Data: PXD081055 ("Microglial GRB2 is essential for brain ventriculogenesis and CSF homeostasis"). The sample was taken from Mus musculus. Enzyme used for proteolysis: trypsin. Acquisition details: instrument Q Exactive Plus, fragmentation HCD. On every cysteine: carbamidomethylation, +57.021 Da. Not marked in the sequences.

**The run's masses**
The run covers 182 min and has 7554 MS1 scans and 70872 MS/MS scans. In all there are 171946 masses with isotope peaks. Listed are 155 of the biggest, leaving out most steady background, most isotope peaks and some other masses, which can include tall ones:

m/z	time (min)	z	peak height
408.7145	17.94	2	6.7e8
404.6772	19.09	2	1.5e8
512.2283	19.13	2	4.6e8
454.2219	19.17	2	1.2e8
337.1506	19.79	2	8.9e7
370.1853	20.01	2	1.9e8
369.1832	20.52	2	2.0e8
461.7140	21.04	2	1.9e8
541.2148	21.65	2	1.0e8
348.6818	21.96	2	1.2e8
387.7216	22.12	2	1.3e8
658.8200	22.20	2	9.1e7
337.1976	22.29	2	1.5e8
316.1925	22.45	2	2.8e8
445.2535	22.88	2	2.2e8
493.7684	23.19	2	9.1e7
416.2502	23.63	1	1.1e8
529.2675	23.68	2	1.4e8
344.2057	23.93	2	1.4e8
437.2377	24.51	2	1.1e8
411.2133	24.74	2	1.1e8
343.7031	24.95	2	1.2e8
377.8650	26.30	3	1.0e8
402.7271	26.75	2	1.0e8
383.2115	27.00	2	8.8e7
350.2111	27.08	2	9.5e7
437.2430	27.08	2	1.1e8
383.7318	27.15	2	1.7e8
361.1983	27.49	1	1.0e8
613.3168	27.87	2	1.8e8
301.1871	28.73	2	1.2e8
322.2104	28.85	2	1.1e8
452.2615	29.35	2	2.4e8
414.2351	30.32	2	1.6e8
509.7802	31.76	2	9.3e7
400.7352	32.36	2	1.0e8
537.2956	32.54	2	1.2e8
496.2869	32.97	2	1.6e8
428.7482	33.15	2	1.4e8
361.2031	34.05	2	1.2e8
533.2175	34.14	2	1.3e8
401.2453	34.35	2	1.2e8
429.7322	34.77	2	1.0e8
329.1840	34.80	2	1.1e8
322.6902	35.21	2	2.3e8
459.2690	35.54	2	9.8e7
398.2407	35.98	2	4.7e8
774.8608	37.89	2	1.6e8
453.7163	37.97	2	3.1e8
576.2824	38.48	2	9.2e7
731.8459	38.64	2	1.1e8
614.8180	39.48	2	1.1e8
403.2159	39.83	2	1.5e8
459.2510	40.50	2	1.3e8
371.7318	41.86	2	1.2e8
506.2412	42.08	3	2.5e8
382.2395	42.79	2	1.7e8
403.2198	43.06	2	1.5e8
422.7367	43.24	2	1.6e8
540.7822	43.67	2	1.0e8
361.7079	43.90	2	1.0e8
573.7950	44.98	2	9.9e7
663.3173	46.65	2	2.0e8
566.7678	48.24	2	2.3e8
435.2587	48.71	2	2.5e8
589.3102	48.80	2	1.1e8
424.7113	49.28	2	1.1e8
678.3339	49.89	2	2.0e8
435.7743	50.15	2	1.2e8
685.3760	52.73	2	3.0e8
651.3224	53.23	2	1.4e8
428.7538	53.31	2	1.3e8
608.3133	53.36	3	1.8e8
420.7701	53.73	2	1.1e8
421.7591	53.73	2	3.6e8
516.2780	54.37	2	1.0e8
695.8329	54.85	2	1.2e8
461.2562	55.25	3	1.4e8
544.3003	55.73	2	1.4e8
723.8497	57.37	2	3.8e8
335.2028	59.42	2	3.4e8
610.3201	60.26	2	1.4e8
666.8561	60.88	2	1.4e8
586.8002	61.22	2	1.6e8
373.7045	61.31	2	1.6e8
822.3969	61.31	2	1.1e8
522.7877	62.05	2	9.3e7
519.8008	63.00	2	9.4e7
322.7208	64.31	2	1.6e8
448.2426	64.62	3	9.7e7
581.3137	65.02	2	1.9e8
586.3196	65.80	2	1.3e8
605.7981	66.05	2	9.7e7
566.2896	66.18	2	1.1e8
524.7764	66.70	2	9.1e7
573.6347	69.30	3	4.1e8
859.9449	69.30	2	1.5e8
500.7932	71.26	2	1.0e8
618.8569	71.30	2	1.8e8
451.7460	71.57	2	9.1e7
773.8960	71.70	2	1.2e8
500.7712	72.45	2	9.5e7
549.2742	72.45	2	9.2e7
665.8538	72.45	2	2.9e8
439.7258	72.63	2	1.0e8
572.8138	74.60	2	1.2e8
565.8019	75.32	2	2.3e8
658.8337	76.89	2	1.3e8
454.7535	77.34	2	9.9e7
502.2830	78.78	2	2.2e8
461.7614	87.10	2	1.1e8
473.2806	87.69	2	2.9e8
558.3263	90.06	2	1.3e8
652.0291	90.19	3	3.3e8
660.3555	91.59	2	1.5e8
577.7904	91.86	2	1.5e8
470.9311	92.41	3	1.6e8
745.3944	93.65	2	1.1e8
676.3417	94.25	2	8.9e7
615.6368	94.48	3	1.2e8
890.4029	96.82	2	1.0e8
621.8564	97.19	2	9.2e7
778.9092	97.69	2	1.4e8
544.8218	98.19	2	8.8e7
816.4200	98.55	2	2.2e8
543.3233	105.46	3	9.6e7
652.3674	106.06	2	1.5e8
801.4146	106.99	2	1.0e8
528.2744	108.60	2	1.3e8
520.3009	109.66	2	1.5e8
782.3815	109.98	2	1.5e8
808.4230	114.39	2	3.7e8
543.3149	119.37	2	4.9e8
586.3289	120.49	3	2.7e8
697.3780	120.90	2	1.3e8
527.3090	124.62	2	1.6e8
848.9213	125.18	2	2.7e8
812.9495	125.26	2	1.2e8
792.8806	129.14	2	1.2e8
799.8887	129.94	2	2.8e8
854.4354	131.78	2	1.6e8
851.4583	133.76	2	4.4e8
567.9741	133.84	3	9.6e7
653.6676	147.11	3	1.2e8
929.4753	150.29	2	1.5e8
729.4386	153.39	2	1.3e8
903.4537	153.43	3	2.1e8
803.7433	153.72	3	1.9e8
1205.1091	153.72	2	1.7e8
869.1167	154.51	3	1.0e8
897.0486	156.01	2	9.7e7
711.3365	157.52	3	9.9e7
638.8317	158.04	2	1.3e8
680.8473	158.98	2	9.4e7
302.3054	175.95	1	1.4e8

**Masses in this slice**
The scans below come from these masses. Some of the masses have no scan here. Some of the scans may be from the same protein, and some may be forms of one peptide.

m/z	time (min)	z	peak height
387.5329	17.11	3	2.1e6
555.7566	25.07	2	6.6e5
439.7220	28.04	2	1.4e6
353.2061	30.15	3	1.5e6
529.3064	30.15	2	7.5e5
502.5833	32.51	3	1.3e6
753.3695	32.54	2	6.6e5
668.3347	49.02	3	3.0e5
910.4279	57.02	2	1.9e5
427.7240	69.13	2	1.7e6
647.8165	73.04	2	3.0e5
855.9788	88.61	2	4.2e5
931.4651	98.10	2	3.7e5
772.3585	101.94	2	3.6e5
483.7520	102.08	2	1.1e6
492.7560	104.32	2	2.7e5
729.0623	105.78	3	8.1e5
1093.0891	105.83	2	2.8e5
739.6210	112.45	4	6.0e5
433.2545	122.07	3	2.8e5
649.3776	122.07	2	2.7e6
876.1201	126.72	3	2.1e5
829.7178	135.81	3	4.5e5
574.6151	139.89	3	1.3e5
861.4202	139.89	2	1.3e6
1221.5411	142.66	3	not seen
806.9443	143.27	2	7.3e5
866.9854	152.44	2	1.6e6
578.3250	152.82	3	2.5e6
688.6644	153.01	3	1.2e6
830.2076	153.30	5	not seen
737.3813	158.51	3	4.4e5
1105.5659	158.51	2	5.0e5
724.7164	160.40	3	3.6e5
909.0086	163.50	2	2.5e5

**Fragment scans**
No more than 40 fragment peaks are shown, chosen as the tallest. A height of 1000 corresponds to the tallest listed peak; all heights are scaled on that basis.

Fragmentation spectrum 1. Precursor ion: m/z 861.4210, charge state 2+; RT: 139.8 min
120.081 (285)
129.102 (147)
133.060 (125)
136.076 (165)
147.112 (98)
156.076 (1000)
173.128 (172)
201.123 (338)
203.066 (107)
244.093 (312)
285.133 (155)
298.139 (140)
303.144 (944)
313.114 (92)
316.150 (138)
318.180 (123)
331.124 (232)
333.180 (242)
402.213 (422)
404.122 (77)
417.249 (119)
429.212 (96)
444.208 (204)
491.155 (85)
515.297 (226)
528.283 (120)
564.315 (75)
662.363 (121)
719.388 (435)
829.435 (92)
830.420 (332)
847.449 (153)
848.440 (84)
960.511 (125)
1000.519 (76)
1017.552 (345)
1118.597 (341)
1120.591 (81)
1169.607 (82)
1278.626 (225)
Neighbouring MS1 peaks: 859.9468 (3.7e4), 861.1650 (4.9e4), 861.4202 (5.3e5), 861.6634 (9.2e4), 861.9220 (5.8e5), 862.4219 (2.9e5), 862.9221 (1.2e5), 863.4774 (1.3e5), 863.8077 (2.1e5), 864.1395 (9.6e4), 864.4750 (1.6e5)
Ranked matches:
1. LSDQCTGLQGFLVFH, probability 99%
Protein: Tubulin alpha-4A chain (Tuba4a, P68368)
Fragment ions: 120.081 immonium F; 156.076 y1; 173.128 a2; 201.123 b2; 203.066 internal SD; 244.093 internal DQ; 285.133 y2-H2O; 298.139 b3-H2O; 303.144 y2; 313.114 internal SDQ-H2O; 316.150 b3; 318.180 internal GFL; 331.124 internal SDQ; 402.213 y3; 404.122 internal DQC; 417.249 internal GFLV; 444.208 b4; 491.155 internal SDQC; 515.297 y4; 662.363 y5; 719.388 y6; 830.420 y7-NH3; 847.449 y7; 1000.519 y9-NH3; 1017.552 y9; 1118.597 y10; 1278.626 y11

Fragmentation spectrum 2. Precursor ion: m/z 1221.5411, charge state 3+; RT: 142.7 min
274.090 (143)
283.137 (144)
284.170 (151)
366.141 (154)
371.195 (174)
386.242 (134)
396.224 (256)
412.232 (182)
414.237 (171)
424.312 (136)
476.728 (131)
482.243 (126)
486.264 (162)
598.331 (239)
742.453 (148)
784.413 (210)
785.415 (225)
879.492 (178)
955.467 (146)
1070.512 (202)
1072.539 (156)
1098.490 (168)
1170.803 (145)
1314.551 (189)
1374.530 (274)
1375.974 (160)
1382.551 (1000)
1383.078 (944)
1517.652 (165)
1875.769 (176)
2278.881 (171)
Ranked matches:
1. LGGSVLEQIPFLQNCEDEDSDEDDELDSVQHK isolated at M+2, probability 85%
2. anything else, probability 15%
Protein: Striatin-4 (Strn4, P58404)
Fragment ions: 284.170 y2; 371.195 internal LEQ; 386.242 a5; 396.224 b5-H2O; 412.232 y3; 414.237 b5; 598.331 y5; 784.413 b8; 785.415 b8 iso1; 879.492 b9-H2O; 955.467 y8; 1070.512 y9; 1382.551 y23^2; 1875.769 y16; 2278.881 y19

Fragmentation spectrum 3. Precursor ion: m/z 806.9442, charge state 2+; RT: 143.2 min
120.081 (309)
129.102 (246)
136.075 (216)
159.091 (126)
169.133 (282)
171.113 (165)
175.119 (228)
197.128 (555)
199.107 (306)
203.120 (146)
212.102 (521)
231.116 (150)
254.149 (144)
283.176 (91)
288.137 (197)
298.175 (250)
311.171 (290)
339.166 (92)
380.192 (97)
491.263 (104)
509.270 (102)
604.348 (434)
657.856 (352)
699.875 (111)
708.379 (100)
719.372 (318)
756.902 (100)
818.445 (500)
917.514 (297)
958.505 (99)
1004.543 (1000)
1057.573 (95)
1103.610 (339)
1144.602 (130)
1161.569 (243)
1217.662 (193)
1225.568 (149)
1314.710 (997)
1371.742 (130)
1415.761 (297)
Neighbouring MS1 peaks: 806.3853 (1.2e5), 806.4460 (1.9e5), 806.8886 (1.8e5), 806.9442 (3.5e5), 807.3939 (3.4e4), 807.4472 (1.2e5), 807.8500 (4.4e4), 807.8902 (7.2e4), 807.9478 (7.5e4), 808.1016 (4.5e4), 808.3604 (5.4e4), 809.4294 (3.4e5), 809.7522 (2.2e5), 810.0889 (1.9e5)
Ranked matches:
1. QINLSVENAWGILR, probability 85%
2. anything else, probability 15%
Protein: Eukaryotic translation initiation factor 3 subunit D (Eif3d, O70194)
Fragment ions: 159.091 immonium W; 175.119 y1; 339.166 b3-NH3; 958.505 y8; 1057.573 y9; 1144.602 y10; 1371.742 y12

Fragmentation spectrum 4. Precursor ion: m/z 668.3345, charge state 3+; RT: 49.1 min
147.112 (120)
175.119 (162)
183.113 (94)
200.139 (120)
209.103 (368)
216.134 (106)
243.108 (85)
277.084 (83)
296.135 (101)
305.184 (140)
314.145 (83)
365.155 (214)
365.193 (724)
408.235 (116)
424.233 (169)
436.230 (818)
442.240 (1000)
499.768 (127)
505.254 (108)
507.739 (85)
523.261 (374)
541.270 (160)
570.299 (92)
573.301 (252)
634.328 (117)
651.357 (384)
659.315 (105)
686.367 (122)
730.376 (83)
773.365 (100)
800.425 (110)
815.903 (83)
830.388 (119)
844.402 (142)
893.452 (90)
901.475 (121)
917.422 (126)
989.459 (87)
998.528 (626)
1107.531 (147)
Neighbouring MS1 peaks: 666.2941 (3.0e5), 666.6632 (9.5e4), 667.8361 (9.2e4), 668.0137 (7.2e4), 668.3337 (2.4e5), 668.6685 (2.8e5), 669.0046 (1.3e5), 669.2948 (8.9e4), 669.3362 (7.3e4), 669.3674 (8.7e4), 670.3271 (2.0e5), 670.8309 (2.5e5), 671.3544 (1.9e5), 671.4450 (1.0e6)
Ranked matches:
1. M(+15.99)ENQLSASKPTGGLPETAR, probability 90%
Protein: Microtubule-actin cross-linking factor 1, isoforms 1/2/3/4 (Macf1, Q9QXZ0)
Fragment ions: 175.119 y1; 277.084 b2; 442.240 y9-H2O^2; 499.768 y10^2; 573.301 y5; 659.315 b13^2; 686.367 y14^2; 800.425 y8; 901.475 y9; 998.528 y10

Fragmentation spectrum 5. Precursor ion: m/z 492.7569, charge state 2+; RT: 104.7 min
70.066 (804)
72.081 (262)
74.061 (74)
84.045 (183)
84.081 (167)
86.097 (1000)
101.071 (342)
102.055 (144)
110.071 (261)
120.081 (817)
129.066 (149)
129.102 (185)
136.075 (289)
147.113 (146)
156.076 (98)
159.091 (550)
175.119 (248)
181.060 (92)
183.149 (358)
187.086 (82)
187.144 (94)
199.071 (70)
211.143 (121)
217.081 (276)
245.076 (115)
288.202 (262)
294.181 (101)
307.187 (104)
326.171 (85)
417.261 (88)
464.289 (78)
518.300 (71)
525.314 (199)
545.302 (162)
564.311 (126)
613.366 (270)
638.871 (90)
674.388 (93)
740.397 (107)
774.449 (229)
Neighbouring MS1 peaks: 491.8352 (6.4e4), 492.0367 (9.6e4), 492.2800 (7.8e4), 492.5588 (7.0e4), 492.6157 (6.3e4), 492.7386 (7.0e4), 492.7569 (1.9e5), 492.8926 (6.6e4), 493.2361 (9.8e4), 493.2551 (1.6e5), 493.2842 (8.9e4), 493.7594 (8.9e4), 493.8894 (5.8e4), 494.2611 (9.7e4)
Ranked matches:
1. WSWPGVPR, probability 90%
Protein: TBC1 domain family, member 22B (Tbc1d22b, Q80VE5)
Fragment ions: 70.066 immonium P; 72.081 immonium V; 159.091 immonium W; 175.119 y1; 525.314 y5

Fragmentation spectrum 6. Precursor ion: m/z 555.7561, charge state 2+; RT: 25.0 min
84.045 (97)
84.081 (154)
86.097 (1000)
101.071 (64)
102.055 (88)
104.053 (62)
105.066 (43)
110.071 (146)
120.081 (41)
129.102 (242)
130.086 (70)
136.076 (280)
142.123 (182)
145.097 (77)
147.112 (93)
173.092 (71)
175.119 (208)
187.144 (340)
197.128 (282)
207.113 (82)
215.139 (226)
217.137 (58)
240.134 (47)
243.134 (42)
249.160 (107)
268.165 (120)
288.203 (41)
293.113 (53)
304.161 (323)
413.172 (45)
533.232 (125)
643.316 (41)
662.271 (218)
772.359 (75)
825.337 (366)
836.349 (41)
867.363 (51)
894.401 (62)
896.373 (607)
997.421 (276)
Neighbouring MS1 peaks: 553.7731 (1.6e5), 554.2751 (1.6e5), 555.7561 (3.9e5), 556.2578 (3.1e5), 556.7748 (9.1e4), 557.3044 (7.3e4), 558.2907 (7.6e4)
Ranked matches:
1. ITAYENDER, probability 99%
Protein: Prolyl endopeptidase-like (Prepl, Q8C167)
Fragment ions: 84.045 immonium E-H2O; 86.097 immonium L/I; 102.055 immonium E; 136.076 immonium Y; 145.097 internal TA-CO; 173.092 internal TA; 175.119 y1; 187.144 a2; 197.128 b2-H2O; 215.139 b2; 268.165 b3-H2O; 293.113 internal YE; 304.161 y2; 413.172 y6^2; 533.232 y4; 662.271 y5; 825.337 y6; 896.373 y7; 997.421 y8

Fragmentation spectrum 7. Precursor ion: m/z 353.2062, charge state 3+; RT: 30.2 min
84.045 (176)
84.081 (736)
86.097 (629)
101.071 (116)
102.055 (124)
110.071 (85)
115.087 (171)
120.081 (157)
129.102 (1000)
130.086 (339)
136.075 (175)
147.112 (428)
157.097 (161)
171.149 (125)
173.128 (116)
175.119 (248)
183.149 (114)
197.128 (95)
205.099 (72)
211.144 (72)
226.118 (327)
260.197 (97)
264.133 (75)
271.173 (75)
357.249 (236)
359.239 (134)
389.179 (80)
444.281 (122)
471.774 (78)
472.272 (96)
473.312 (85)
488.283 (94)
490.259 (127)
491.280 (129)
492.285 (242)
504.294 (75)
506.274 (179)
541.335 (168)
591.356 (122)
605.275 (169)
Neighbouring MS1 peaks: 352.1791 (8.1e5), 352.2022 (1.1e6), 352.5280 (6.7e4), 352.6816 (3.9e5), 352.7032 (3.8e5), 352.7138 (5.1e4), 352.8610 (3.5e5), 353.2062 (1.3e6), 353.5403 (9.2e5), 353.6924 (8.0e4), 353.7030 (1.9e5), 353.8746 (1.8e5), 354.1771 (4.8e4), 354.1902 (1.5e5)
Ranked matches:
1. PQYKPSPLK, probability 99%
Protein: Zinc finger C2HC domain-containing protein 1A (Zc2hc1a, Q8BJH1)
Fragment ions: 84.045 immonium Q-NH3; 84.081 immonium K-NH3; 86.097 immonium L/I; 101.071 immonium Q; 129.102 y1-H2O; 130.086 y1-NH3; 136.075 immonium Y; 147.112 y1; 226.118 b2; 260.197 y2; 271.173 y5^2; 357.249 y3; 389.179 b3; 444.281 y4; 471.774 y8-H2O^2; 541.335 y5

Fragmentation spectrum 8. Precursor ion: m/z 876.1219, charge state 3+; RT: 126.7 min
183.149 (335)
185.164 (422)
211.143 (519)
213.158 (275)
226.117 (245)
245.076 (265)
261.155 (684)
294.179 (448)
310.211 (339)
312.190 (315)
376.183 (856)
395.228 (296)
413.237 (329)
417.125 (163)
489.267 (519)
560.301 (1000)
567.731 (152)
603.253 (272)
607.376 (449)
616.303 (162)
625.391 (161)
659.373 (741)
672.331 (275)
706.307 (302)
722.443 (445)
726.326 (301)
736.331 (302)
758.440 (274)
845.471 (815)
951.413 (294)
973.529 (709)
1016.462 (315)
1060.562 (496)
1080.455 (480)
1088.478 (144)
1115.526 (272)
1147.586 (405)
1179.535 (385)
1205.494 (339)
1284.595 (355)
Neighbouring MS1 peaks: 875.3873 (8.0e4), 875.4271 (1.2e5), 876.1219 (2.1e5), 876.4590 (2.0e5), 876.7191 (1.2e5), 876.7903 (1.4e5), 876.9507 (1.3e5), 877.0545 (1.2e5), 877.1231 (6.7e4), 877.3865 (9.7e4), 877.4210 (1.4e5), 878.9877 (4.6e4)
Ranked matches:
1. VLPLTTPLVDGEDESSGASVVAIDNK, probability 99%
Protein: TSC22 domain family protein 1 (Tsc22d1, E9QLZ1)
Fragment ions: 183.149 internal LP-CO; 185.164 a2; 211.143 internal LP; 213.158 b2; 245.076 internal ED; 261.155 y2; 294.179 internal PLT-H2O; 310.211 b3; 312.190 internal PLT; 376.183 y3; 413.237 internal PLTT; 417.125 internal DGED; 489.267 y4; 560.301 y5; 607.376 b6-H2O; 625.391 b6; 659.373 y6; 722.443 b7; 758.440 y7; 845.471 y8; 973.529 y10; 1060.562 y11; 1147.586 y12

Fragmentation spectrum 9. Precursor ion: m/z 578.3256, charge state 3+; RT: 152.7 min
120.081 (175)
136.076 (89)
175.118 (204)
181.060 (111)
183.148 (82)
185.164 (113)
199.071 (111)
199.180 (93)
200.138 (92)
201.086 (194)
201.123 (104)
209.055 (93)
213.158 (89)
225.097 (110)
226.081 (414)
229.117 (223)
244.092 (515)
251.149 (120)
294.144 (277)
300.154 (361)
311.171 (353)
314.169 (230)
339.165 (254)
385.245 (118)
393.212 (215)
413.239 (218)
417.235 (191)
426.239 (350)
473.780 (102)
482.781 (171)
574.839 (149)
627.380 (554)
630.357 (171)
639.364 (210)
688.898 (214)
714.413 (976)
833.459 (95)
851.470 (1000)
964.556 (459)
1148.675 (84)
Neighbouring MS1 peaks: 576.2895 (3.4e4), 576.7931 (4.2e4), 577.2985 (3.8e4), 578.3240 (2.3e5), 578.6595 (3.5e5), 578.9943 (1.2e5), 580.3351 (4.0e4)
Ranked matches:
1. ENIVEAIIHSPELIR, probability 99%
Protein: Importin-7 (Ipo7, Q9EPL8)
Fragment ions: 175.118 y1; 185.164 internal IV-CO; 201.086 internal EA; 201.123 internal VE-CO; 213.158 internal IV; 225.097 internal HS; 226.081 b2-H2O; 229.117 internal VE; 244.092 b2; 251.149 internal IH; 300.154 internal VEA; 314.169 internal EAI; 339.165 b3-H2O; 413.239 internal IVEA; 417.235 y7-H2O^2; 426.239 y7^2; 473.780 y8-H2O^2; 482.781 y8^2; 574.839 y10^2; 627.380 y5; 630.357 y11-H2O^2; 639.364 y11^2; 688.898 y12^2; 714.413 y6; 833.459 y7-H2O; 851.470 y7; 964.556 y8; 1148.675 y10

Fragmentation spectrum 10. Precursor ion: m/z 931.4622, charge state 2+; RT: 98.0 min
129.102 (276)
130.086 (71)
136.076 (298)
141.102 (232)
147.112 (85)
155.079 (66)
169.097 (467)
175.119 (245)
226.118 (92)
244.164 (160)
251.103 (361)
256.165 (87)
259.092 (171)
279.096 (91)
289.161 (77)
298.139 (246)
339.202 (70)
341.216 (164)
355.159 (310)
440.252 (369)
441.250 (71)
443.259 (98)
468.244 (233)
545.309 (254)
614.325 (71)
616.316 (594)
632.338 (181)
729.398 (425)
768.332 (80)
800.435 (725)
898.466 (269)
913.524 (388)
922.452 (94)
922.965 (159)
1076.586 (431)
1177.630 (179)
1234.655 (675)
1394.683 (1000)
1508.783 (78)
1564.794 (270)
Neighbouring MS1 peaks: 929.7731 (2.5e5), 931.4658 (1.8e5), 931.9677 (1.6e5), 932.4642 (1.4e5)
Ranked matches:
1. PAEGLCGTYLALGANGAAR, probability 99%
Protein: Glutathione hydrolase 7 (Ggt7, Q99JP7)
Fragment ions: 136.076 immonium Y; 141.102 a2; 169.097 b2; 175.119 y1; 298.139 b3; 355.159 b4; 440.252 a5; 468.244 b5; 616.316 y7; 729.398 y8; 768.332 b8-H2O; 800.435 y9; 913.524 y10; 922.452 parent-H2O^2; 1076.586 y11; 1177.630 y12; 1234.655 y13; 1394.683 y14; 1564.794 y16

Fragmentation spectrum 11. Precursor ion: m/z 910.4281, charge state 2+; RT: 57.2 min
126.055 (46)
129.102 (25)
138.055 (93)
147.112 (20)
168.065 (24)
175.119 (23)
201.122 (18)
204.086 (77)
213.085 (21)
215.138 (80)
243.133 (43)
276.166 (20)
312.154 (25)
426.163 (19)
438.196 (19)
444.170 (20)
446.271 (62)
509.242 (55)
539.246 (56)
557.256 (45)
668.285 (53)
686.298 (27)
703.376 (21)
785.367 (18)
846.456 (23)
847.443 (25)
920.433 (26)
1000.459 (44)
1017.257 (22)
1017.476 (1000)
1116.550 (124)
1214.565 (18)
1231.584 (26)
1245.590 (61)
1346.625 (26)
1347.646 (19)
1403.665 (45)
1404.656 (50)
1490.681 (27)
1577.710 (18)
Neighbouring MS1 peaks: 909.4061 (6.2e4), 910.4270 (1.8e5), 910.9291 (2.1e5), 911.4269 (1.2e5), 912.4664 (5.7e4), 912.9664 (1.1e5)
Ranked matches:
1. ELSSGTEVPGCQEGLTR, probability 99%
Protein: E3 ubiquitin-protein ligase BRE1B (Rnf40, Q3U319)
Fragment ions: 175.119 y1; 201.122 internal LS; 215.138 a2; 243.133 b2; 276.166 y2; 312.154 b3-H2O; 446.271 y4; 509.242 y9^2; 557.256 b6-H2O; 686.298 b7-H2O; 703.376 y6; 785.367 b8-H2O; 920.433 y8; 1000.459 y9-NH3; 1017.476 y9; 1116.550 y10; 1245.590 y11; 1346.625 y12; 1403.665 y13; 1404.656 y13 iso1; 1490.681 y14; 1577.710 y15

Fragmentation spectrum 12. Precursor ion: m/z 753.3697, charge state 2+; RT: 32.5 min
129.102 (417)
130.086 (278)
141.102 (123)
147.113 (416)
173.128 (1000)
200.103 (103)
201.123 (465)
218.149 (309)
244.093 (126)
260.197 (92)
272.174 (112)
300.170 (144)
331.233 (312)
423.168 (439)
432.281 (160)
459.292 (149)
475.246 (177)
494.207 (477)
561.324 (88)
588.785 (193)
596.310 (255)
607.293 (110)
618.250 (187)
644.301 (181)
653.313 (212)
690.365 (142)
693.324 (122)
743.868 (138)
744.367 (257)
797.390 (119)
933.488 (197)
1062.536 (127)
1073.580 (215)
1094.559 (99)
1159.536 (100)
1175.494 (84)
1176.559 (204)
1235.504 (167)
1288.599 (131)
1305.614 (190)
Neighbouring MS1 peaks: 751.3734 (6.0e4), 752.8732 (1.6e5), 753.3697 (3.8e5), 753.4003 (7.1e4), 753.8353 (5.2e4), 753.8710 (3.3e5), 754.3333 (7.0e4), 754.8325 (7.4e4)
Ranked matches:
1. SLENEDKEETLAK, probability 99%
Protein: Microtubule-actin cross-linking factor 1, isoforms 1/2/3/4 (Macf1, Q9QXZ0)
Fragment ions: 129.102 y1-H2O; 130.086 y1-NH3; 147.113 y1; 173.128 a2; 201.123 b2; 218.149 y2; 244.093 internal EN; 331.233 y3; 432.281 y4; 561.324 y5; 588.785 y10^2; 644.301 y11-H2O^2; 653.313 y11^2; 690.365 y6; 744.367 parent-H2O^2; 933.488 y8; 1062.536 y9; 1159.536 y10-NH3; 1175.494 b10; 1288.599 b11; 1305.614 y11

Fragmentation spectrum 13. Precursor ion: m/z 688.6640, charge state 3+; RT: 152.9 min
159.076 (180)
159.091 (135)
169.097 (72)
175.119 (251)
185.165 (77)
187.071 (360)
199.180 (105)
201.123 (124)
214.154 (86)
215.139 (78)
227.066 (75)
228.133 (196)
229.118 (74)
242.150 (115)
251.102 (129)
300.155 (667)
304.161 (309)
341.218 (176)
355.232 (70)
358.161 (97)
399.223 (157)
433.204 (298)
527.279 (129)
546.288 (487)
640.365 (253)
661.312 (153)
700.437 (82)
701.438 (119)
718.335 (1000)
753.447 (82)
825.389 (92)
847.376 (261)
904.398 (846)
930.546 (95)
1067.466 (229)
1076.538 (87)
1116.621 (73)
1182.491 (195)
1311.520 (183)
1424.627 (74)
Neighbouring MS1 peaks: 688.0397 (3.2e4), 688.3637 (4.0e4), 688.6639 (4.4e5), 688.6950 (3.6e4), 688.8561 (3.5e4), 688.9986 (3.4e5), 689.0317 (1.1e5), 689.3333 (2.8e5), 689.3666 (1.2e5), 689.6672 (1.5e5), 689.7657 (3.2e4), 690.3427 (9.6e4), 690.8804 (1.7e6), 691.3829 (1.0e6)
Ranked matches:
1. DALVQLIEDYGEGDIEER, probability 99%
Protein: Purine-rich element-binding protein gamma (Purg, Q8R4E6)
Fragment ions: 159.076 a2; 175.119 y1; 187.071 b2; 201.123 internal DI-CO; 214.154 internal QL-CO; 228.133 internal VQ; 229.118 internal DI; 242.150 internal QL; 300.155 b3; 304.161 y2; 341.218 internal LVQ; 355.232 internal QLI; 358.161 internal IED; 399.223 b4; 433.204 y3; 527.279 b5; 546.288 y4; 640.365 b6; 661.312 y5; 718.335 y6; 753.447 b7; 847.376 y7; 904.398 y8; 1067.466 y9; 1182.491 y10; 1311.520 y11; 1424.627 y12

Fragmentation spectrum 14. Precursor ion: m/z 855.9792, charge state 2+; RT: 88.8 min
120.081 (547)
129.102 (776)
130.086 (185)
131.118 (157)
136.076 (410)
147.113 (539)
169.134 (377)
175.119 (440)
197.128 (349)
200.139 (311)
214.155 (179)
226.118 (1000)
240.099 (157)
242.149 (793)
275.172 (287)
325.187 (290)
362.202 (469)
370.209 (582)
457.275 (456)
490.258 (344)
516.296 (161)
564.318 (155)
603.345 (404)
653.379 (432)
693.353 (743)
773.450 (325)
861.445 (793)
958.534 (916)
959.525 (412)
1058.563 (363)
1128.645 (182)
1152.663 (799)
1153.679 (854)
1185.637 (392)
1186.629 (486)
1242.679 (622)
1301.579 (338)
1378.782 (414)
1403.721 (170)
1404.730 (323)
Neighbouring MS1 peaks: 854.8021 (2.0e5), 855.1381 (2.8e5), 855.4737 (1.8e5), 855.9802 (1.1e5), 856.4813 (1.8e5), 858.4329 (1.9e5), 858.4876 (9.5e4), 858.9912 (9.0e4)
Ranked matches:
1. LQQVNGLGQGLIQSAGK, probability 99%
Protein: Microtubule-actin cross-linking factor 1, isoforms 1/2/3/4 (Macf1, Q9QXZ0)
Fragment ions: 129.102 y1-H2O; 130.086 y1-NH3; 147.113 y1; 214.155 a2; 242.149 b2; 275.172 y3; 362.202 y4; 370.209 b3; 490.258 y5; 603.345 y6; 773.450 y8; 958.534 y10; 1128.645 y12; 1242.679 y13

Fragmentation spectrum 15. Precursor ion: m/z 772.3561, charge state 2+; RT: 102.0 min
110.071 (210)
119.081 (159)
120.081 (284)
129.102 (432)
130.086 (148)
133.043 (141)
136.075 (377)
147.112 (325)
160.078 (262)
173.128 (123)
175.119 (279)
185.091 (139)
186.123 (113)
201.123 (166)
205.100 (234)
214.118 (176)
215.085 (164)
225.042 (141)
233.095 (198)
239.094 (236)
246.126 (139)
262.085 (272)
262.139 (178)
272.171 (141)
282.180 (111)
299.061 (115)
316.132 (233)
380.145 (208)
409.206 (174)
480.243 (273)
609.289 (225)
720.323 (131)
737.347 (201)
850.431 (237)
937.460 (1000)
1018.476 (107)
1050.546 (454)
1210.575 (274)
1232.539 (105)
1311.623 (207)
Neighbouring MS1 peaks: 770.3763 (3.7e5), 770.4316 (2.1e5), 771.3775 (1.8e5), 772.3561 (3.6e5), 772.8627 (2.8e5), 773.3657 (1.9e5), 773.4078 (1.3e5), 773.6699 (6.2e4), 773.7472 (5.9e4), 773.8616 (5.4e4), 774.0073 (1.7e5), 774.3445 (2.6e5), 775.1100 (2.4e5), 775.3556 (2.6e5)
Ranked matches:
1. MTTCISLQEAFDK, probability 90%
Protein: WD repeat-containing protein 7 (Wdr7, Q920I9)
Fragment ions: 120.081 immonium F; 129.102 y1-H2O; 130.086 y1-NH3; 133.043 immonium C(cam); 147.112 y1; 173.128 internal IS-CO; 201.123 internal IS; 205.100 a2; 215.085 b2-H2O; 233.095 b2; 262.085 internal TC; 262.139 y2; 316.132 b3-H2O; 409.206 y3; 480.243 y4; 609.289 y5; 720.323 y6-NH3; 737.347 y6; 850.431 y7; 937.460 y8; 1050.546 y9; 1210.575 y10; 1311.623 y11

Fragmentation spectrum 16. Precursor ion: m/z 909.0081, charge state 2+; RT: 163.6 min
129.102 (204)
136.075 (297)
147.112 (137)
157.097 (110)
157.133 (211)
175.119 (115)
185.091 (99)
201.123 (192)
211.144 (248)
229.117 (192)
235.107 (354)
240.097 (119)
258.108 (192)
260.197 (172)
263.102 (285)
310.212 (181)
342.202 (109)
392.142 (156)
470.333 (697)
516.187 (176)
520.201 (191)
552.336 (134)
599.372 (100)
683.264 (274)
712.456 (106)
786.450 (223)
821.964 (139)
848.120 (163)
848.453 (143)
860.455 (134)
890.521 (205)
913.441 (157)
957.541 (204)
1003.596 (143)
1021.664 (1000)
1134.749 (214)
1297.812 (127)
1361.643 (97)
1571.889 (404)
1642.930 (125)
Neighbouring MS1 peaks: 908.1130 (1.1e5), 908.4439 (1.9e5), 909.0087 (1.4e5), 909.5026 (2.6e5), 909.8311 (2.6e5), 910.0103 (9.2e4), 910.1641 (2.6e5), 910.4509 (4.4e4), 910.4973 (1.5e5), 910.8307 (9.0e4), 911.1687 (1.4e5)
Ranked matches:
1. DFEQYLPLVIEPLIK, probability 99%
Protein: Ran-binding protein 6 (Ranbp6, Q8BIV3)
Fragment ions: 129.102 y1-H2O; 136.075 immonium Y; 147.112 y1; 211.144 internal LP; 235.107 a2; 240.097 internal EQ-H2O; 258.108 internal EQ; 260.197 y2; 263.102 b2; 310.212 internal PLV; 342.202 internal VIE; 392.142 b3; 470.333 y4; 520.201 b4; 552.336 internal PLVIE; 599.372 y5; 683.264 b5; 712.456 y6; 1021.664 y9; 1134.749 y10; 1297.812 y11

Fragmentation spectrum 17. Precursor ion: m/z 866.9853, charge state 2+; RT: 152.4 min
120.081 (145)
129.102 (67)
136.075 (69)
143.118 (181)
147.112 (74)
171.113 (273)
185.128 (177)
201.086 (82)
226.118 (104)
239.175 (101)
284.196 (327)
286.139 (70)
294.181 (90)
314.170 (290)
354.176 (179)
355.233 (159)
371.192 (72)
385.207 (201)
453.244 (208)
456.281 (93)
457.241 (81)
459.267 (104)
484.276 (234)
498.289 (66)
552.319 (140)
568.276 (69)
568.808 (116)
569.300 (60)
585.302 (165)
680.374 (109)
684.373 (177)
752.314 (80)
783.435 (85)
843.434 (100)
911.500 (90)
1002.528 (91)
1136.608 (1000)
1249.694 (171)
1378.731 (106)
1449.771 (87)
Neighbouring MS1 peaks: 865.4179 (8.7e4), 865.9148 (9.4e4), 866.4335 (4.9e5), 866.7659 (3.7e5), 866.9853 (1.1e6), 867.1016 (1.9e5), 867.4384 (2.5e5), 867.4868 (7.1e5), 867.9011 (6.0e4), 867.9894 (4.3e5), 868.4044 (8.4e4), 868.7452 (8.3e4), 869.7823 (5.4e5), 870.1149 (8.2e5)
Ranked matches:
1. AVLAELPQQVVQYFK, probability 99%
Protein: Copine-2 (Cpne2, P59108)
Fragment ions: 120.081 immonium F; 129.102 y1-H2O; 136.075 immonium Y; 143.118 a2; 147.112 y1; 171.113 b2; 185.128 internal LA; 201.086 internal AE; 226.118 internal PQ; 284.196 b3; 294.181 y2; 314.170 internal LAE; 354.176 internal PQQ; 355.233 b4; 453.244 internal PQQV; 456.281 a5; 457.241 y3; 484.276 b5; 568.276 y4-NH3; 568.808 y9^2; 585.302 y4; 680.374 internal PQQVVQ; 684.373 y5; 783.435 y6; 911.500 y7; 1136.608 y9; 1249.694 y10; 1378.731 y11; 1449.771 y12

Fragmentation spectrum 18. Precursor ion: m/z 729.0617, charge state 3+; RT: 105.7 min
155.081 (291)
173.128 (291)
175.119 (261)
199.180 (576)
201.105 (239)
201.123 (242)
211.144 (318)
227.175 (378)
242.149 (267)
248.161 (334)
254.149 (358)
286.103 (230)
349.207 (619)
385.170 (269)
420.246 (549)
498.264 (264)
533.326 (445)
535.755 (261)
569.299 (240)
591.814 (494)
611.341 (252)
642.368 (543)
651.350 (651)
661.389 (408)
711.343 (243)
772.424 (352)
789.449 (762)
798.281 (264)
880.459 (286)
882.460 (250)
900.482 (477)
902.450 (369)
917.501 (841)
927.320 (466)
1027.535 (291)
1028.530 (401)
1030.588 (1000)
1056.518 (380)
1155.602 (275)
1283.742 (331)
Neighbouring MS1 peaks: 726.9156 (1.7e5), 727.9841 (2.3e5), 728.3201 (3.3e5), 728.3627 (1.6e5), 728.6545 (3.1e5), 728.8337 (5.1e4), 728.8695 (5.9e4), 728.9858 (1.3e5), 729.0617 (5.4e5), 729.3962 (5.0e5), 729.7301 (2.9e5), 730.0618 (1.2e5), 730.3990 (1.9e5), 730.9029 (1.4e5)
Ranked matches:
1. LLSDTVASDPGVLQQQLATTK, probability 99%
Protein: Microtubule-actin cross-linking factor 1, isoforms 1/2/3/4 (Macf1, Q9QXZ0)
Fragment ions: 155.081 internal PG; 173.128 internal LS-CO; 199.180 a2; 201.123 internal LS; 227.175 b2; 242.149 internal LQ; 248.161 y2; 254.149 internal PGV; 349.207 y3; 420.246 y4; 498.264 internal LQQQ; 533.326 y5; 611.341 b6-H2O; 642.368 y12^2; 661.389 y6; 772.424 y7-NH3; 789.449 y7; 900.482 y8-NH3; 902.450 b9; 917.501 y8; 1027.535 y20-H2O^2; 1028.530 a11; 1030.588 y9; 1056.518 b11; 1155.602 b12; 1283.742 y12

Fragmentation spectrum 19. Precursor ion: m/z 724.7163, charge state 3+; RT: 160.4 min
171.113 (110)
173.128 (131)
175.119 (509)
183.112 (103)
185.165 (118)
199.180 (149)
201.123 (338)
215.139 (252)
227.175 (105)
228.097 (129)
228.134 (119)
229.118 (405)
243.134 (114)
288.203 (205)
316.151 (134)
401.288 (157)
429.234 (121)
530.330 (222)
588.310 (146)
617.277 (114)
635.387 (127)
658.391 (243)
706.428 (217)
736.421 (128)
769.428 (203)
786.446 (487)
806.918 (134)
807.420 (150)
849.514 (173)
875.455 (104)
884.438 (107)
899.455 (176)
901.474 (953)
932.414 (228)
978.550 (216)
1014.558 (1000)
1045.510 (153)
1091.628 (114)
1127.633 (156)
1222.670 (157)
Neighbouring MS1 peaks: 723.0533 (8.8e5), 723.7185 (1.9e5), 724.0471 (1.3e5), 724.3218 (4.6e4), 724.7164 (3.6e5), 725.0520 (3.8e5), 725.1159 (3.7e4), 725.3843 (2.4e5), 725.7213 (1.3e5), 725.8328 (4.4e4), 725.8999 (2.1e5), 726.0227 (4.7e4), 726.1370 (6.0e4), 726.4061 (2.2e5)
Ranked matches:
1. ASSIEEISDLILDQQELLR, probability 99%
Protein: Electroneutral sodium bicarbonate exchanger 1 (Slc4a8, Q8JZR6)
Fragment ions: 173.128 internal SI-CO; 175.119 y1; 183.112 internal SI-H2O; 199.180 internal LI-CO; 201.123 internal SI; 215.139 internal IE-CO; 227.175 internal LI; 228.097 b3-H2O; 229.118 internal DL; 243.134 internal IE; 288.203 y2; 316.151 internal ISD; 401.288 y3; 429.234 internal ISDL; 530.330 y4; 617.277 b6; 658.391 y5; 769.428 y6-NH3; 786.446 y6; 901.474 y7; 932.414 b9; 1014.558 y8; 1045.510 b10; 1127.633 y9

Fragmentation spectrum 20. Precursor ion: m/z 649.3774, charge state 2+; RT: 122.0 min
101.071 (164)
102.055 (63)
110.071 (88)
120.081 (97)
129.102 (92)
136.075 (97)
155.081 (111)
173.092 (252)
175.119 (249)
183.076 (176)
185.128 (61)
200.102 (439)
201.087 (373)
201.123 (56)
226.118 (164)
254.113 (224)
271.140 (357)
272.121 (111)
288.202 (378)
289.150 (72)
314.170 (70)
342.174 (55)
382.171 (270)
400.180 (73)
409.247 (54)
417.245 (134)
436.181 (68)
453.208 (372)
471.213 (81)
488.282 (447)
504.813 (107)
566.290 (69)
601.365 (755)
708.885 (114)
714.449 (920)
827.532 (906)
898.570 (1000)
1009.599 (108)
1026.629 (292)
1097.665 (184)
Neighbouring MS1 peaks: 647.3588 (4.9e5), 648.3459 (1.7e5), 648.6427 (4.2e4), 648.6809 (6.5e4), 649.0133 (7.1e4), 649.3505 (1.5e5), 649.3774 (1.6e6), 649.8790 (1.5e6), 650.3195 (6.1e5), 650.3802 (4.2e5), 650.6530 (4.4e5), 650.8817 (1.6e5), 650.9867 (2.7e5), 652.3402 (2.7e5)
Ranked matches:
1. EAAQALLLAELR, probability 99%
Protein: WD repeat-containing protein 7 (Wdr7, Q920I9)
Fragment ions: 101.071 immonium Q; 102.055 a1; 173.092 a2; 175.119 y1; 183.076 b2-H2O; 185.128 internal AL; 200.102 internal AQ; 201.087 b2; 254.113 b3-H2O; 271.140 internal AAQ; 272.121 b3; 288.202 y2; 314.170 internal LAE; 342.174 internal AAQA; 382.171 b4-H2O; 400.180 b4; 417.245 y3; 453.208 b5-H2O; 471.213 b5; 488.282 y4; 504.813 y9-H2O^2; 566.290 b6-H2O; 601.365 y5; 714.449 y6; 827.532 y7; 898.570 y8; 1009.599 y9-NH3; 1026.629 y9; 1097.665 y10

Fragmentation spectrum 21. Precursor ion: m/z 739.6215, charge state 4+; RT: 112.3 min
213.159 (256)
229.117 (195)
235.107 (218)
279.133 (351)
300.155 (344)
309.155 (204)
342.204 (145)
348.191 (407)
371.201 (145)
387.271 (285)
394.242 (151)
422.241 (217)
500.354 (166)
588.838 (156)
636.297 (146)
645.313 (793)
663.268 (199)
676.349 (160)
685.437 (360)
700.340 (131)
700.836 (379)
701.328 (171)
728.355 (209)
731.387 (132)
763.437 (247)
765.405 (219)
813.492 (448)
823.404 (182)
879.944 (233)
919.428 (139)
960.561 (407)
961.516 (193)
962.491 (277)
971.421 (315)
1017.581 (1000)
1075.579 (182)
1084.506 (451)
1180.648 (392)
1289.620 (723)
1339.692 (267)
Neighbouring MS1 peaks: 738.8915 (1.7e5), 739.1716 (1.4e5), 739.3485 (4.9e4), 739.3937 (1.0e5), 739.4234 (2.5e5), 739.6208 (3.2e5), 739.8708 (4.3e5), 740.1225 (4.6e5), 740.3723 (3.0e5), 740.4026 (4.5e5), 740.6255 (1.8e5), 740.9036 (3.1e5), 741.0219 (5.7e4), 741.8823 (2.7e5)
Ranked matches:
1. GAGEGYQPPNIILDIQPGGNHVIEDSHK, probability 90%
Protein: Prolyl endopeptidase-like (Prepl, Q8C167)
Fragment ions: 235.107 y4-NH3^2; 309.155 internal PPN; 342.204 internal ILD; 371.201 y3; 422.241 internal PPNI; 636.297 y12-H2O^2; 645.313 y12^2; 663.268 b7; 700.340 y13-H2O^2; 700.836 y13-NH3^2; 728.355 y6; 823.404 y15^2; 879.944 y16^2; 971.421 b10; 1084.506 b11; 1289.620 y12
Probable second peptide in the scan: LGEYGFQNAILVR, charge 2, m/z 740.40; its peaks: 300.155 b3; 387.271 y3; 500.354 y4; 685.437 y6; 813.492 y7; 960.561 y8; 1017.581 y9; 1180.648 y10

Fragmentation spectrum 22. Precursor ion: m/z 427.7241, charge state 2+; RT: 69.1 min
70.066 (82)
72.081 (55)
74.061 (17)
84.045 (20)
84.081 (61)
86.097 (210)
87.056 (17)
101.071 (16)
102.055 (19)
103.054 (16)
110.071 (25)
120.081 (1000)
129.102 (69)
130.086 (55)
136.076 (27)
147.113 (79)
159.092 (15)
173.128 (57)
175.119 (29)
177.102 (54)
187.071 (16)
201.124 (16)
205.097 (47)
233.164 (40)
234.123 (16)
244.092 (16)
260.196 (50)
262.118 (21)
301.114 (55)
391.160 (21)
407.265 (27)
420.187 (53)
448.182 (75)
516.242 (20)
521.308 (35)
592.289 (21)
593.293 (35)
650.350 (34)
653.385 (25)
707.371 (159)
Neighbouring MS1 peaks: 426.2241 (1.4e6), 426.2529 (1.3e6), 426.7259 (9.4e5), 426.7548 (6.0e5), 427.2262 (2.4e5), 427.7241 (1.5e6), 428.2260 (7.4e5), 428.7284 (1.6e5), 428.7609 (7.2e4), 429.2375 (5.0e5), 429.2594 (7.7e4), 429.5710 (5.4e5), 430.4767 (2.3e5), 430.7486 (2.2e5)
Ranked matches:
1. FGENFIK, probability 99%
Protein: Purine-rich element-binding protein gamma (Purg, Q8R4E6)
Fragment ions: 84.045 immonium E-H2O; 84.081 immonium K-NH3; 86.097 immonium L/I; 87.056 immonium N; 102.055 immonium E; 120.081 immonium F; 129.102 y1-H2O; 130.086 y1-NH3; 147.113 y1; 177.102 a2; 187.071 internal GE; 205.097 b2; 234.123 internal NF-CO; 244.092 internal EN; 260.196 y2; 262.118 internal NF; 301.114 internal GEN; 391.160 internal ENF; 407.265 y3; 420.187 a4; 448.182 b4; 521.308 y4; 650.350 y5; 707.371 y6

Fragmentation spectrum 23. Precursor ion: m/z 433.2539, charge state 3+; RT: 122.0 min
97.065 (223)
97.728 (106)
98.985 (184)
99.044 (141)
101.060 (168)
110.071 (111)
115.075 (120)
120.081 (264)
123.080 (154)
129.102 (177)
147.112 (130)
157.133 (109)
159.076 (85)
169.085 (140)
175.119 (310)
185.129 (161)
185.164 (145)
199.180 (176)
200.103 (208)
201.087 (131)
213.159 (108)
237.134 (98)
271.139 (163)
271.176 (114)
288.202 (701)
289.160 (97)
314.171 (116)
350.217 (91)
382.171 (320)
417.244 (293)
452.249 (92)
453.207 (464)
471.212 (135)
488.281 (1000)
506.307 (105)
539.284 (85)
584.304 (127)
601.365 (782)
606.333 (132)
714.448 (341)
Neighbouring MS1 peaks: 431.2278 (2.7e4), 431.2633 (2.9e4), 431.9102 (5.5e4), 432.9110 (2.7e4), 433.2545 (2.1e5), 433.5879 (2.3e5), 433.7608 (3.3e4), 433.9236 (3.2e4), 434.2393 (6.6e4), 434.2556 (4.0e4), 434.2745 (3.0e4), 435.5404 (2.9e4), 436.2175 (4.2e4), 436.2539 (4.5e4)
Same neutral mass as scan 20, at another charge and at about the same time. Recurring here: scan 20's b2, y1, y2, y3, y4, y5 and y6.
Ranked matches:
1. EAAQALLLAELR, probability 99%
Protein: WD repeat-containing protein 7 (Wdr7, Q920I9)
Fragment ions: 157.133 internal AL-CO; 175.119 y1; 185.129 internal AL; 200.103 internal AQ; 201.087 b2; 271.139 internal AAQ; 271.176 y2-NH3; 288.202 y2; 314.171 internal LAE; 382.171 b4-H2O; 417.244 y3; 453.207 b5-H2O; 488.281 y4; 584.304 b6; 601.365 y5; 714.448 y6

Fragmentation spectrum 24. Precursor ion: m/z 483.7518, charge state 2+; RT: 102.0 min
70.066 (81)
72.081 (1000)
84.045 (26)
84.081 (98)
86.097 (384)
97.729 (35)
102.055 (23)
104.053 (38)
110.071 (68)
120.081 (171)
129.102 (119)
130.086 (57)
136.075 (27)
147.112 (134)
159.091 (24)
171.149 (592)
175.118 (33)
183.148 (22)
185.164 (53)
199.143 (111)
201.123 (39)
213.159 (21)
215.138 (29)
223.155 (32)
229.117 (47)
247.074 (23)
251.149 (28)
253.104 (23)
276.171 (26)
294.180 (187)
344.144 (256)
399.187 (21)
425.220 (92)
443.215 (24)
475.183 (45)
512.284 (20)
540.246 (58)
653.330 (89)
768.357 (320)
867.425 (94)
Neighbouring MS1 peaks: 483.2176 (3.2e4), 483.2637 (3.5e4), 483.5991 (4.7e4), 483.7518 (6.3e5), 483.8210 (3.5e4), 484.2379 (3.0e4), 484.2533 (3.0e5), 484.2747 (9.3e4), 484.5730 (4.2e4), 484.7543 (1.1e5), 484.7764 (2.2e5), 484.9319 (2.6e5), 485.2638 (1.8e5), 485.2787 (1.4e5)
Ranked matches:
1. VVDLDMFK, probability 99%
Protein: Prolyl endopeptidase-like (Prepl, Q8C167)
Fragment ions: 72.081 immonium V; 84.081 immonium K-NH3; 86.097 immonium L/I; 104.053 immonium M; 120.081 immonium F; 129.102 y1-H2O; 130.086 y1-NH3; 147.112 y1; 171.149 a2; 199.143 b2; 201.123 internal DL-CO; 229.117 internal DL; 247.074 internal DM; 276.171 y2-H2O; 294.180 y2; 344.144 internal DLD; 425.220 y3; 443.215 internal VDLD; 475.183 internal DLDM; 540.246 y4; 653.330 y5; 768.357 y6; 867.425 y7

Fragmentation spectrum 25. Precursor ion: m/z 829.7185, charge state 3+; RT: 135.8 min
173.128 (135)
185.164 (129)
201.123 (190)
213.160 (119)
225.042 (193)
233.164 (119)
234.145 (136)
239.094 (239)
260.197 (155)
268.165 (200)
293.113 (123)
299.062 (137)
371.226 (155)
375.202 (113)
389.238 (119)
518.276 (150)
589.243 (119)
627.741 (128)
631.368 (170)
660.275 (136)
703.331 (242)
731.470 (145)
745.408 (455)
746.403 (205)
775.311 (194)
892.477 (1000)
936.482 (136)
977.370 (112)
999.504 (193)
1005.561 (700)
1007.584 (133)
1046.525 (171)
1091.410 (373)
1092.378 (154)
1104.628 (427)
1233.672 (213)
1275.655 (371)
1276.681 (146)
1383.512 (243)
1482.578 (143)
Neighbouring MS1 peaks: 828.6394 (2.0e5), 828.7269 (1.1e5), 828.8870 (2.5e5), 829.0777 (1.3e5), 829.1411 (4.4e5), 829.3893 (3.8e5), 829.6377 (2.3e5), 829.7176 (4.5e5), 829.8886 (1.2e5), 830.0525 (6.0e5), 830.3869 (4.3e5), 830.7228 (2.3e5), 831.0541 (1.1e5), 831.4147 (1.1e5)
Ranked matches:
1. SKDEEADSDNYEVLFNLEELK, probability 99%
Protein: Prolyl endopeptidase-like (Prepl, Q8C167)
Fragment ions: 185.164 internal VL-CO; 213.160 internal VL; 260.197 y2; 293.113 internal YE; 371.226 y3-H2O; 375.202 internal LFN; 389.238 y3; 518.276 y4; 589.243 b5; 627.741 b11^2; 631.368 y5; 745.408 y6; 775.311 b7; 892.477 y7; 977.370 b9; 1005.561 y8; 1091.410 b10; 1104.628 y9; 1233.672 y10; 1383.512 b12; 1482.578 b13

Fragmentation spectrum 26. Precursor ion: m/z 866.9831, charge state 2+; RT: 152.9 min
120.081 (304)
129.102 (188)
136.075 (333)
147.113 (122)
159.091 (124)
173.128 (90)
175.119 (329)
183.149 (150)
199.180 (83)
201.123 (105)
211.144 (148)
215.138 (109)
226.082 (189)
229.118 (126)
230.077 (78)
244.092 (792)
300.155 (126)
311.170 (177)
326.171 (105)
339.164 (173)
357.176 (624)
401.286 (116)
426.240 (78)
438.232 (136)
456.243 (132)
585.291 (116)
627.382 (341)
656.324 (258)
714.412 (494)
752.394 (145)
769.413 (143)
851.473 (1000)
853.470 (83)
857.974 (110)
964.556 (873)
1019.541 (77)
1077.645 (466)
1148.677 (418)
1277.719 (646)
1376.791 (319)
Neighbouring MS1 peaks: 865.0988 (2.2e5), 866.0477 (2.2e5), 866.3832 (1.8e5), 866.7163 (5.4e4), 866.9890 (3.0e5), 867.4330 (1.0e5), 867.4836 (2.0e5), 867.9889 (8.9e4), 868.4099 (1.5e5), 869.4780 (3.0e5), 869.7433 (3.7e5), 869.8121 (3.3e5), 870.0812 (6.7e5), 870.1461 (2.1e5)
Same neutral mass as scan 9, in a different charge state and at about the same time. Recurring here: scan 9's b2, y1, y5, y6, y7, y7^2, y8 and y10.
Ranked matches:
1. ENIVEAIIHSPELIR, probability 99%
Protein: Importin-7 (Ipo7, Q9EPL8)
Fragment ions: 175.119 y1; 201.123 internal VE-CO; 226.082 b2-H2O; 229.118 internal VE; 244.092 b2; 300.155 internal VEA; 339.164 b3-H2O; 357.176 b3; 401.286 y3; 426.240 y7^2; 438.232 b4-H2O; 456.243 b4; 585.291 b5; 627.382 y5; 656.324 b6; 714.412 y6; 769.413 b7; 851.473 y7; 857.974 parent-H2O^2; 964.556 y8; 1077.645 y9; 1148.677 y10; 1277.719 y11; 1376.791 y12

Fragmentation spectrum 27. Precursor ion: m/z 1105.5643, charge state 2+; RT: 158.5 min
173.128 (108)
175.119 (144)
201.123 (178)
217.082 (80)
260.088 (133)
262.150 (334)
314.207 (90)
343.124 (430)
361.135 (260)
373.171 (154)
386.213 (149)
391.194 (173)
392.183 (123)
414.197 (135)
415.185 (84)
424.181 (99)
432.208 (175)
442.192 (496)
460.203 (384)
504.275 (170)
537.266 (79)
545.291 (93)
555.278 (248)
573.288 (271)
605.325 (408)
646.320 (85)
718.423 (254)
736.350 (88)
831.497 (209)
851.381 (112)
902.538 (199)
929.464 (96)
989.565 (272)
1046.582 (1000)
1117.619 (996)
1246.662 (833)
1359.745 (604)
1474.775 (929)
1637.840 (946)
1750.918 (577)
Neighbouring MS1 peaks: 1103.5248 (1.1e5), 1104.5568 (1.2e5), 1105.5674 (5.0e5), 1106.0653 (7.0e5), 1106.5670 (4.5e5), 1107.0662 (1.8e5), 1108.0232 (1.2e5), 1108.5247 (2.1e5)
Ranked matches:
1. SGDTVLYDLEAGSALLTLESR, probability 99%
Protein: Striatin-4 (Strn4, P58404)
Fragment ions: 173.128 internal TV-CO; 175.119 y1; 201.123 internal TV; 217.082 internal DT; 260.088 b3; 262.150 y2; 314.207 internal TVL; 343.124 b4-H2O; 361.135 b4; 373.171 internal GDTV; 391.194 y3; 392.183 internal LYD; 432.208 a5; 442.192 b5-H2O; 460.203 b5; 504.275 y4; 545.291 a6; 555.278 b6-H2O; 573.288 b6; 605.325 y5; 736.350 b7; 831.497 y7; 851.381 b8; 902.538 y8; 989.565 y9; 1046.582 y10; 1117.619 y11; 1246.662 y12; 1359.745 y13; 1474.775 y14; 1637.840 y15; 1750.918 y16

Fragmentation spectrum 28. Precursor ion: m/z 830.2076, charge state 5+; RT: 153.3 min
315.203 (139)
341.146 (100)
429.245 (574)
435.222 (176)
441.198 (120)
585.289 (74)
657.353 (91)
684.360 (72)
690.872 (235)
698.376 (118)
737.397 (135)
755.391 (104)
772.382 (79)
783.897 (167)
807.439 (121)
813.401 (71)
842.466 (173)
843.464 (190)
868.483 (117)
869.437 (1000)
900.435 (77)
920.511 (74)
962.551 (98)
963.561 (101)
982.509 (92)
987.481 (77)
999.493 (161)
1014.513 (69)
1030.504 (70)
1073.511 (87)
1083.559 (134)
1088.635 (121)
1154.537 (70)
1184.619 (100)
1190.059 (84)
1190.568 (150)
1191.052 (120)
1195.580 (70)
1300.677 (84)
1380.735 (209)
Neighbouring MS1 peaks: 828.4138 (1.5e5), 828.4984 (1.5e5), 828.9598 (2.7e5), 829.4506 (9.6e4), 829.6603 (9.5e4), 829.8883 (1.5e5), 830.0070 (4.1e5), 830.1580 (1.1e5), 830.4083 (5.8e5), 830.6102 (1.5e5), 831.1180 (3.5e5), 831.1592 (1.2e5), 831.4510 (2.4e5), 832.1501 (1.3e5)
Ranked matches: not identified

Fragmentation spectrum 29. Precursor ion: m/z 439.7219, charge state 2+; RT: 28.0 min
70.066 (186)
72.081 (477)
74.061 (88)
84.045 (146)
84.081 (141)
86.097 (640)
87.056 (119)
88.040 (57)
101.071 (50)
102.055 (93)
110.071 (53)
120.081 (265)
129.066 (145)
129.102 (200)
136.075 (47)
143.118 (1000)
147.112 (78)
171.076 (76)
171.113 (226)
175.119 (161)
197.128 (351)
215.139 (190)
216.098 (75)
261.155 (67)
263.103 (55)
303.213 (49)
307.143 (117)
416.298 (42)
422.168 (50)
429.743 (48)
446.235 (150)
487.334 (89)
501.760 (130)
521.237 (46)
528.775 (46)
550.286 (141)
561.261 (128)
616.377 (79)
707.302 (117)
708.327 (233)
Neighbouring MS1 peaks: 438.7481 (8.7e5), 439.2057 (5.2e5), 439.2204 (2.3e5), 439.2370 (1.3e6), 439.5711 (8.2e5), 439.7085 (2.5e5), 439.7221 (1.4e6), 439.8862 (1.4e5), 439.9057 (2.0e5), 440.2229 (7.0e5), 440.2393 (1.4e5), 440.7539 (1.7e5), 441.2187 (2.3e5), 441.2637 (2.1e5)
Ranked matches:
1. AVFDANNK, probability 99%
Protein: Active breakpoint cluster region-related protein (Abr, Q5SSL4)
Fragment ions: 72.081 immonium V; 84.081 immonium K-NH3; 87.056 immonium N; 88.040 immonium D; 120.081 immonium F; 129.102 y1-H2O; 143.118 a2; 147.112 y1; 171.113 b2; 261.155 y2; 263.103 internal FD; 446.235 y4; 561.261 y5; 708.327 y6

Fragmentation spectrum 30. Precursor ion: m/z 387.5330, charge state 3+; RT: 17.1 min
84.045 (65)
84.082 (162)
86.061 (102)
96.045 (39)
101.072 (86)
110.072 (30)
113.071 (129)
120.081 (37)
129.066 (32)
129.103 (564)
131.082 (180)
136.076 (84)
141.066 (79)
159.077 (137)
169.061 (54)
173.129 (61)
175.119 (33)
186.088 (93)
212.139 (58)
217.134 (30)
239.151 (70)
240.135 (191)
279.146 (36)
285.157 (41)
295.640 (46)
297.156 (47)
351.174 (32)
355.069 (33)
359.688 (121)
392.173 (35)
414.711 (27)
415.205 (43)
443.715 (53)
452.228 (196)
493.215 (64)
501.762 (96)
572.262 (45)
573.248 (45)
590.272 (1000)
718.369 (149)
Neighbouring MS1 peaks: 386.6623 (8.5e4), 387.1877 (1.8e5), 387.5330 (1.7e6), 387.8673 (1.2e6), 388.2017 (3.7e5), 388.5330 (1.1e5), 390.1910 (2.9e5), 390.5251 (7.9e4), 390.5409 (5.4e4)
Ranked matches:
1. GTVGQKPTCGR, probability 99%
Protein: Protein phosphatase 1 regulatory subunit 1B (Ppp1r1b, Q60829)
Fragment ions: 84.045 immonium Q-NH3; 84.082 immonium K-NH3; 101.072 immonium Q; 131.082 a2; 141.066 b2-H2O; 159.077 b2; 175.119 y1; 186.088 internal GQ; 240.135 b3-H2O; 285.157 internal VGQ; 295.640 y5^2; 297.156 b4-H2O; 351.174 y6-NH3^2; 359.688 y6^2; 392.173 y3; 414.711 y7-H2O^2; 415.205 y7-NH3^2; 443.715 y8-NH3^2; 452.228 y8^2; 493.215 y4; 501.762 y9^2; 572.262 y5-H2O; 573.248 y5-NH3; 590.272 y5; 718.369 y6

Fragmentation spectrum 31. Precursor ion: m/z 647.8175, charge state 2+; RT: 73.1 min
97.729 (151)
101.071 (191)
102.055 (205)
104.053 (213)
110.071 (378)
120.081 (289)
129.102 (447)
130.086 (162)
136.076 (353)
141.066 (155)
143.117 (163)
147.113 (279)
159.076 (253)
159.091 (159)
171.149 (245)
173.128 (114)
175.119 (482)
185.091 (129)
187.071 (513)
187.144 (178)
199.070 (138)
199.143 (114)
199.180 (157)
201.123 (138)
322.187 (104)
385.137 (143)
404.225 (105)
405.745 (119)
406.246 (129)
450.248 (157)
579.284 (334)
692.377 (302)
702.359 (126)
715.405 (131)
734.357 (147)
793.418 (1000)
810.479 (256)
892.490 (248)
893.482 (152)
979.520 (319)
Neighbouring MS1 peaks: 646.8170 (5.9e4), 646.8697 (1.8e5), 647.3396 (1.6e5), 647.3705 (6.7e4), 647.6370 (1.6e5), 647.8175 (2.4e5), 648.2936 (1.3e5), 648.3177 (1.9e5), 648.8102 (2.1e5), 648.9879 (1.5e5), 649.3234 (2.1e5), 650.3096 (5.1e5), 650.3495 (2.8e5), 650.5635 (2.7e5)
Ranked matches:
1. GEESVTLEQFR, probability 99%
Protein: Zinc finger ZZ-type and EF-hand domain-containing protein 1 (Zzef1, Q5SSH7)
Fragment ions: 101.071 immonium Q; 102.055 immonium E; 120.081 immonium F; 159.076 a2; 173.128 internal VT-CO; 175.119 y1; 187.071 b2; 201.123 internal VT; 322.187 y2; 385.137 b4-H2O; 450.248 y3; 579.284 y4; 692.377 y5; 793.418 y6; 892.490 y7; 979.520 y8

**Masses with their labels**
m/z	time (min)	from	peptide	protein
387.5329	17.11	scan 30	GTVGQKPTCGR	Ppp1r1b
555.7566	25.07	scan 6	ITAYENDER	Prepl
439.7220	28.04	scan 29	AVFDANNK	Abr
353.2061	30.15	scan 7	PQYKPSPLK	Zc2hc1a
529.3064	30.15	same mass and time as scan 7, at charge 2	PQYKPSPLK	Zc2hc1a
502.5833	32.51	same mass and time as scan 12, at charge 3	SLENEDKEETLAK	Macf1
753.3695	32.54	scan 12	SLENEDKEETLAK	Macf1
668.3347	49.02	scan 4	M(+15.99)ENQLSASKPTGGLPETAR	Macf1
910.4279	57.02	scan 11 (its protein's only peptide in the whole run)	ELSSGTEVPGCQEGLTR	Rnf40 (rests on one peptide)
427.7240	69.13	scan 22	FGENFIK	Purg
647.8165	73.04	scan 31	GEESVTLEQFR	Zzef1
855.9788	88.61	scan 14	LQQVNGLGQGLIQSAGK	Macf1
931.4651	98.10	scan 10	PAEGLCGTYLALGANGAAR	Ggt7
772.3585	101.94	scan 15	MTTCISLQEAFDK	Wdr7
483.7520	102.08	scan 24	VVDLDMFK	Prepl
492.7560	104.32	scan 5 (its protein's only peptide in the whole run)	WSWPGVPR	Tbc1d22b (rests on one peptide)
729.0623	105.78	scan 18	LLSDTVASDPGVLQQQLATTK	Macf1
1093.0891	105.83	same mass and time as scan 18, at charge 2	LLSDTVASDPGVLQQQLATTK	Macf1
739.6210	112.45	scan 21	GAGEGYQPPNIILDIQPGGNHVIEDSHK	Prepl
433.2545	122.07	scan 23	EAAQALLLAELR	Wdr7
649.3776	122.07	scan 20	EAAQALLLAELR	Wdr7
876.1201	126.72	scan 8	VLPLTTPLVDGEDESSGASVVAIDNK	Tsc22d1
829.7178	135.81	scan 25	SKDEEADSDNYEVLFNLEELK	Prepl
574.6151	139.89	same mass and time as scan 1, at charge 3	LSDQCTGLQGFLVFH	Tuba4a
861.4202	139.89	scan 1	LSDQCTGLQGFLVFH	Tuba4a
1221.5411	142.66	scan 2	LGGSVLEQIPFLQNCEDEDSDEDDELDSVQHK isolated at M+2	Strn4
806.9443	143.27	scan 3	QINLSVENAWGILR	Eif3d
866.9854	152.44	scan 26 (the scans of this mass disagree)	ENIVEAIIHSPELIR	Ipo7
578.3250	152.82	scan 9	ENIVEAIIHSPELIR	Ipo7
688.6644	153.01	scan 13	DALVQLIEDYGEGDIEER	Purg
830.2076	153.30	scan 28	unassigned	-
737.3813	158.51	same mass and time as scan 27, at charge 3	SGDTVLYDLEAGSALLTLESR	Strn4
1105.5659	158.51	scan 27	SGDTVLYDLEAGSALLTLESR	Strn4
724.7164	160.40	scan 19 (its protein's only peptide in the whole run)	ASSIEEISDLILDQQELLR	Slc4a8 (rests on one peptide)
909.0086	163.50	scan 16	DFEQYLPLVIEPLIK	Ranbp6

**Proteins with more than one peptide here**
- Scans 2 and 27: 2 peptides of Striatin-4 (Strn4, P58404). These scans cover residues 257-288 and 619-639 of its 760 residues.
- Scans 4, 12, 14 and 18: 4 peptides of Microtubule-actin cross-linking factor 1, isoforms 1/2/3/4 (Macf1, Q9QXZ0). These scans cover residues 1035-1047, 3987-4007, 5250-5266 and 6307-6325 of its 7354 residues.
- Scans 6, 21, 24 and 25: 4 peptides of Prolyl endopeptidase-like (Prepl, Q8C167). These scans cover residues 130-150, 347-354, 637-645 and 668-695 of its 725 residues.
- Scans 13 and 22: 2 peptides of Purine-rich element-binding protein gamma (Purg, Q8R4E6). These scans cover residues 237-254 and 313-319 of its 350 residues.
- Scans 15, 20 and 23: 2 peptides of WD repeat-containing protein 7 (Wdr7, Q920I9). These scans cover residues 373-385 and 1024-1035 of its 1489 residues.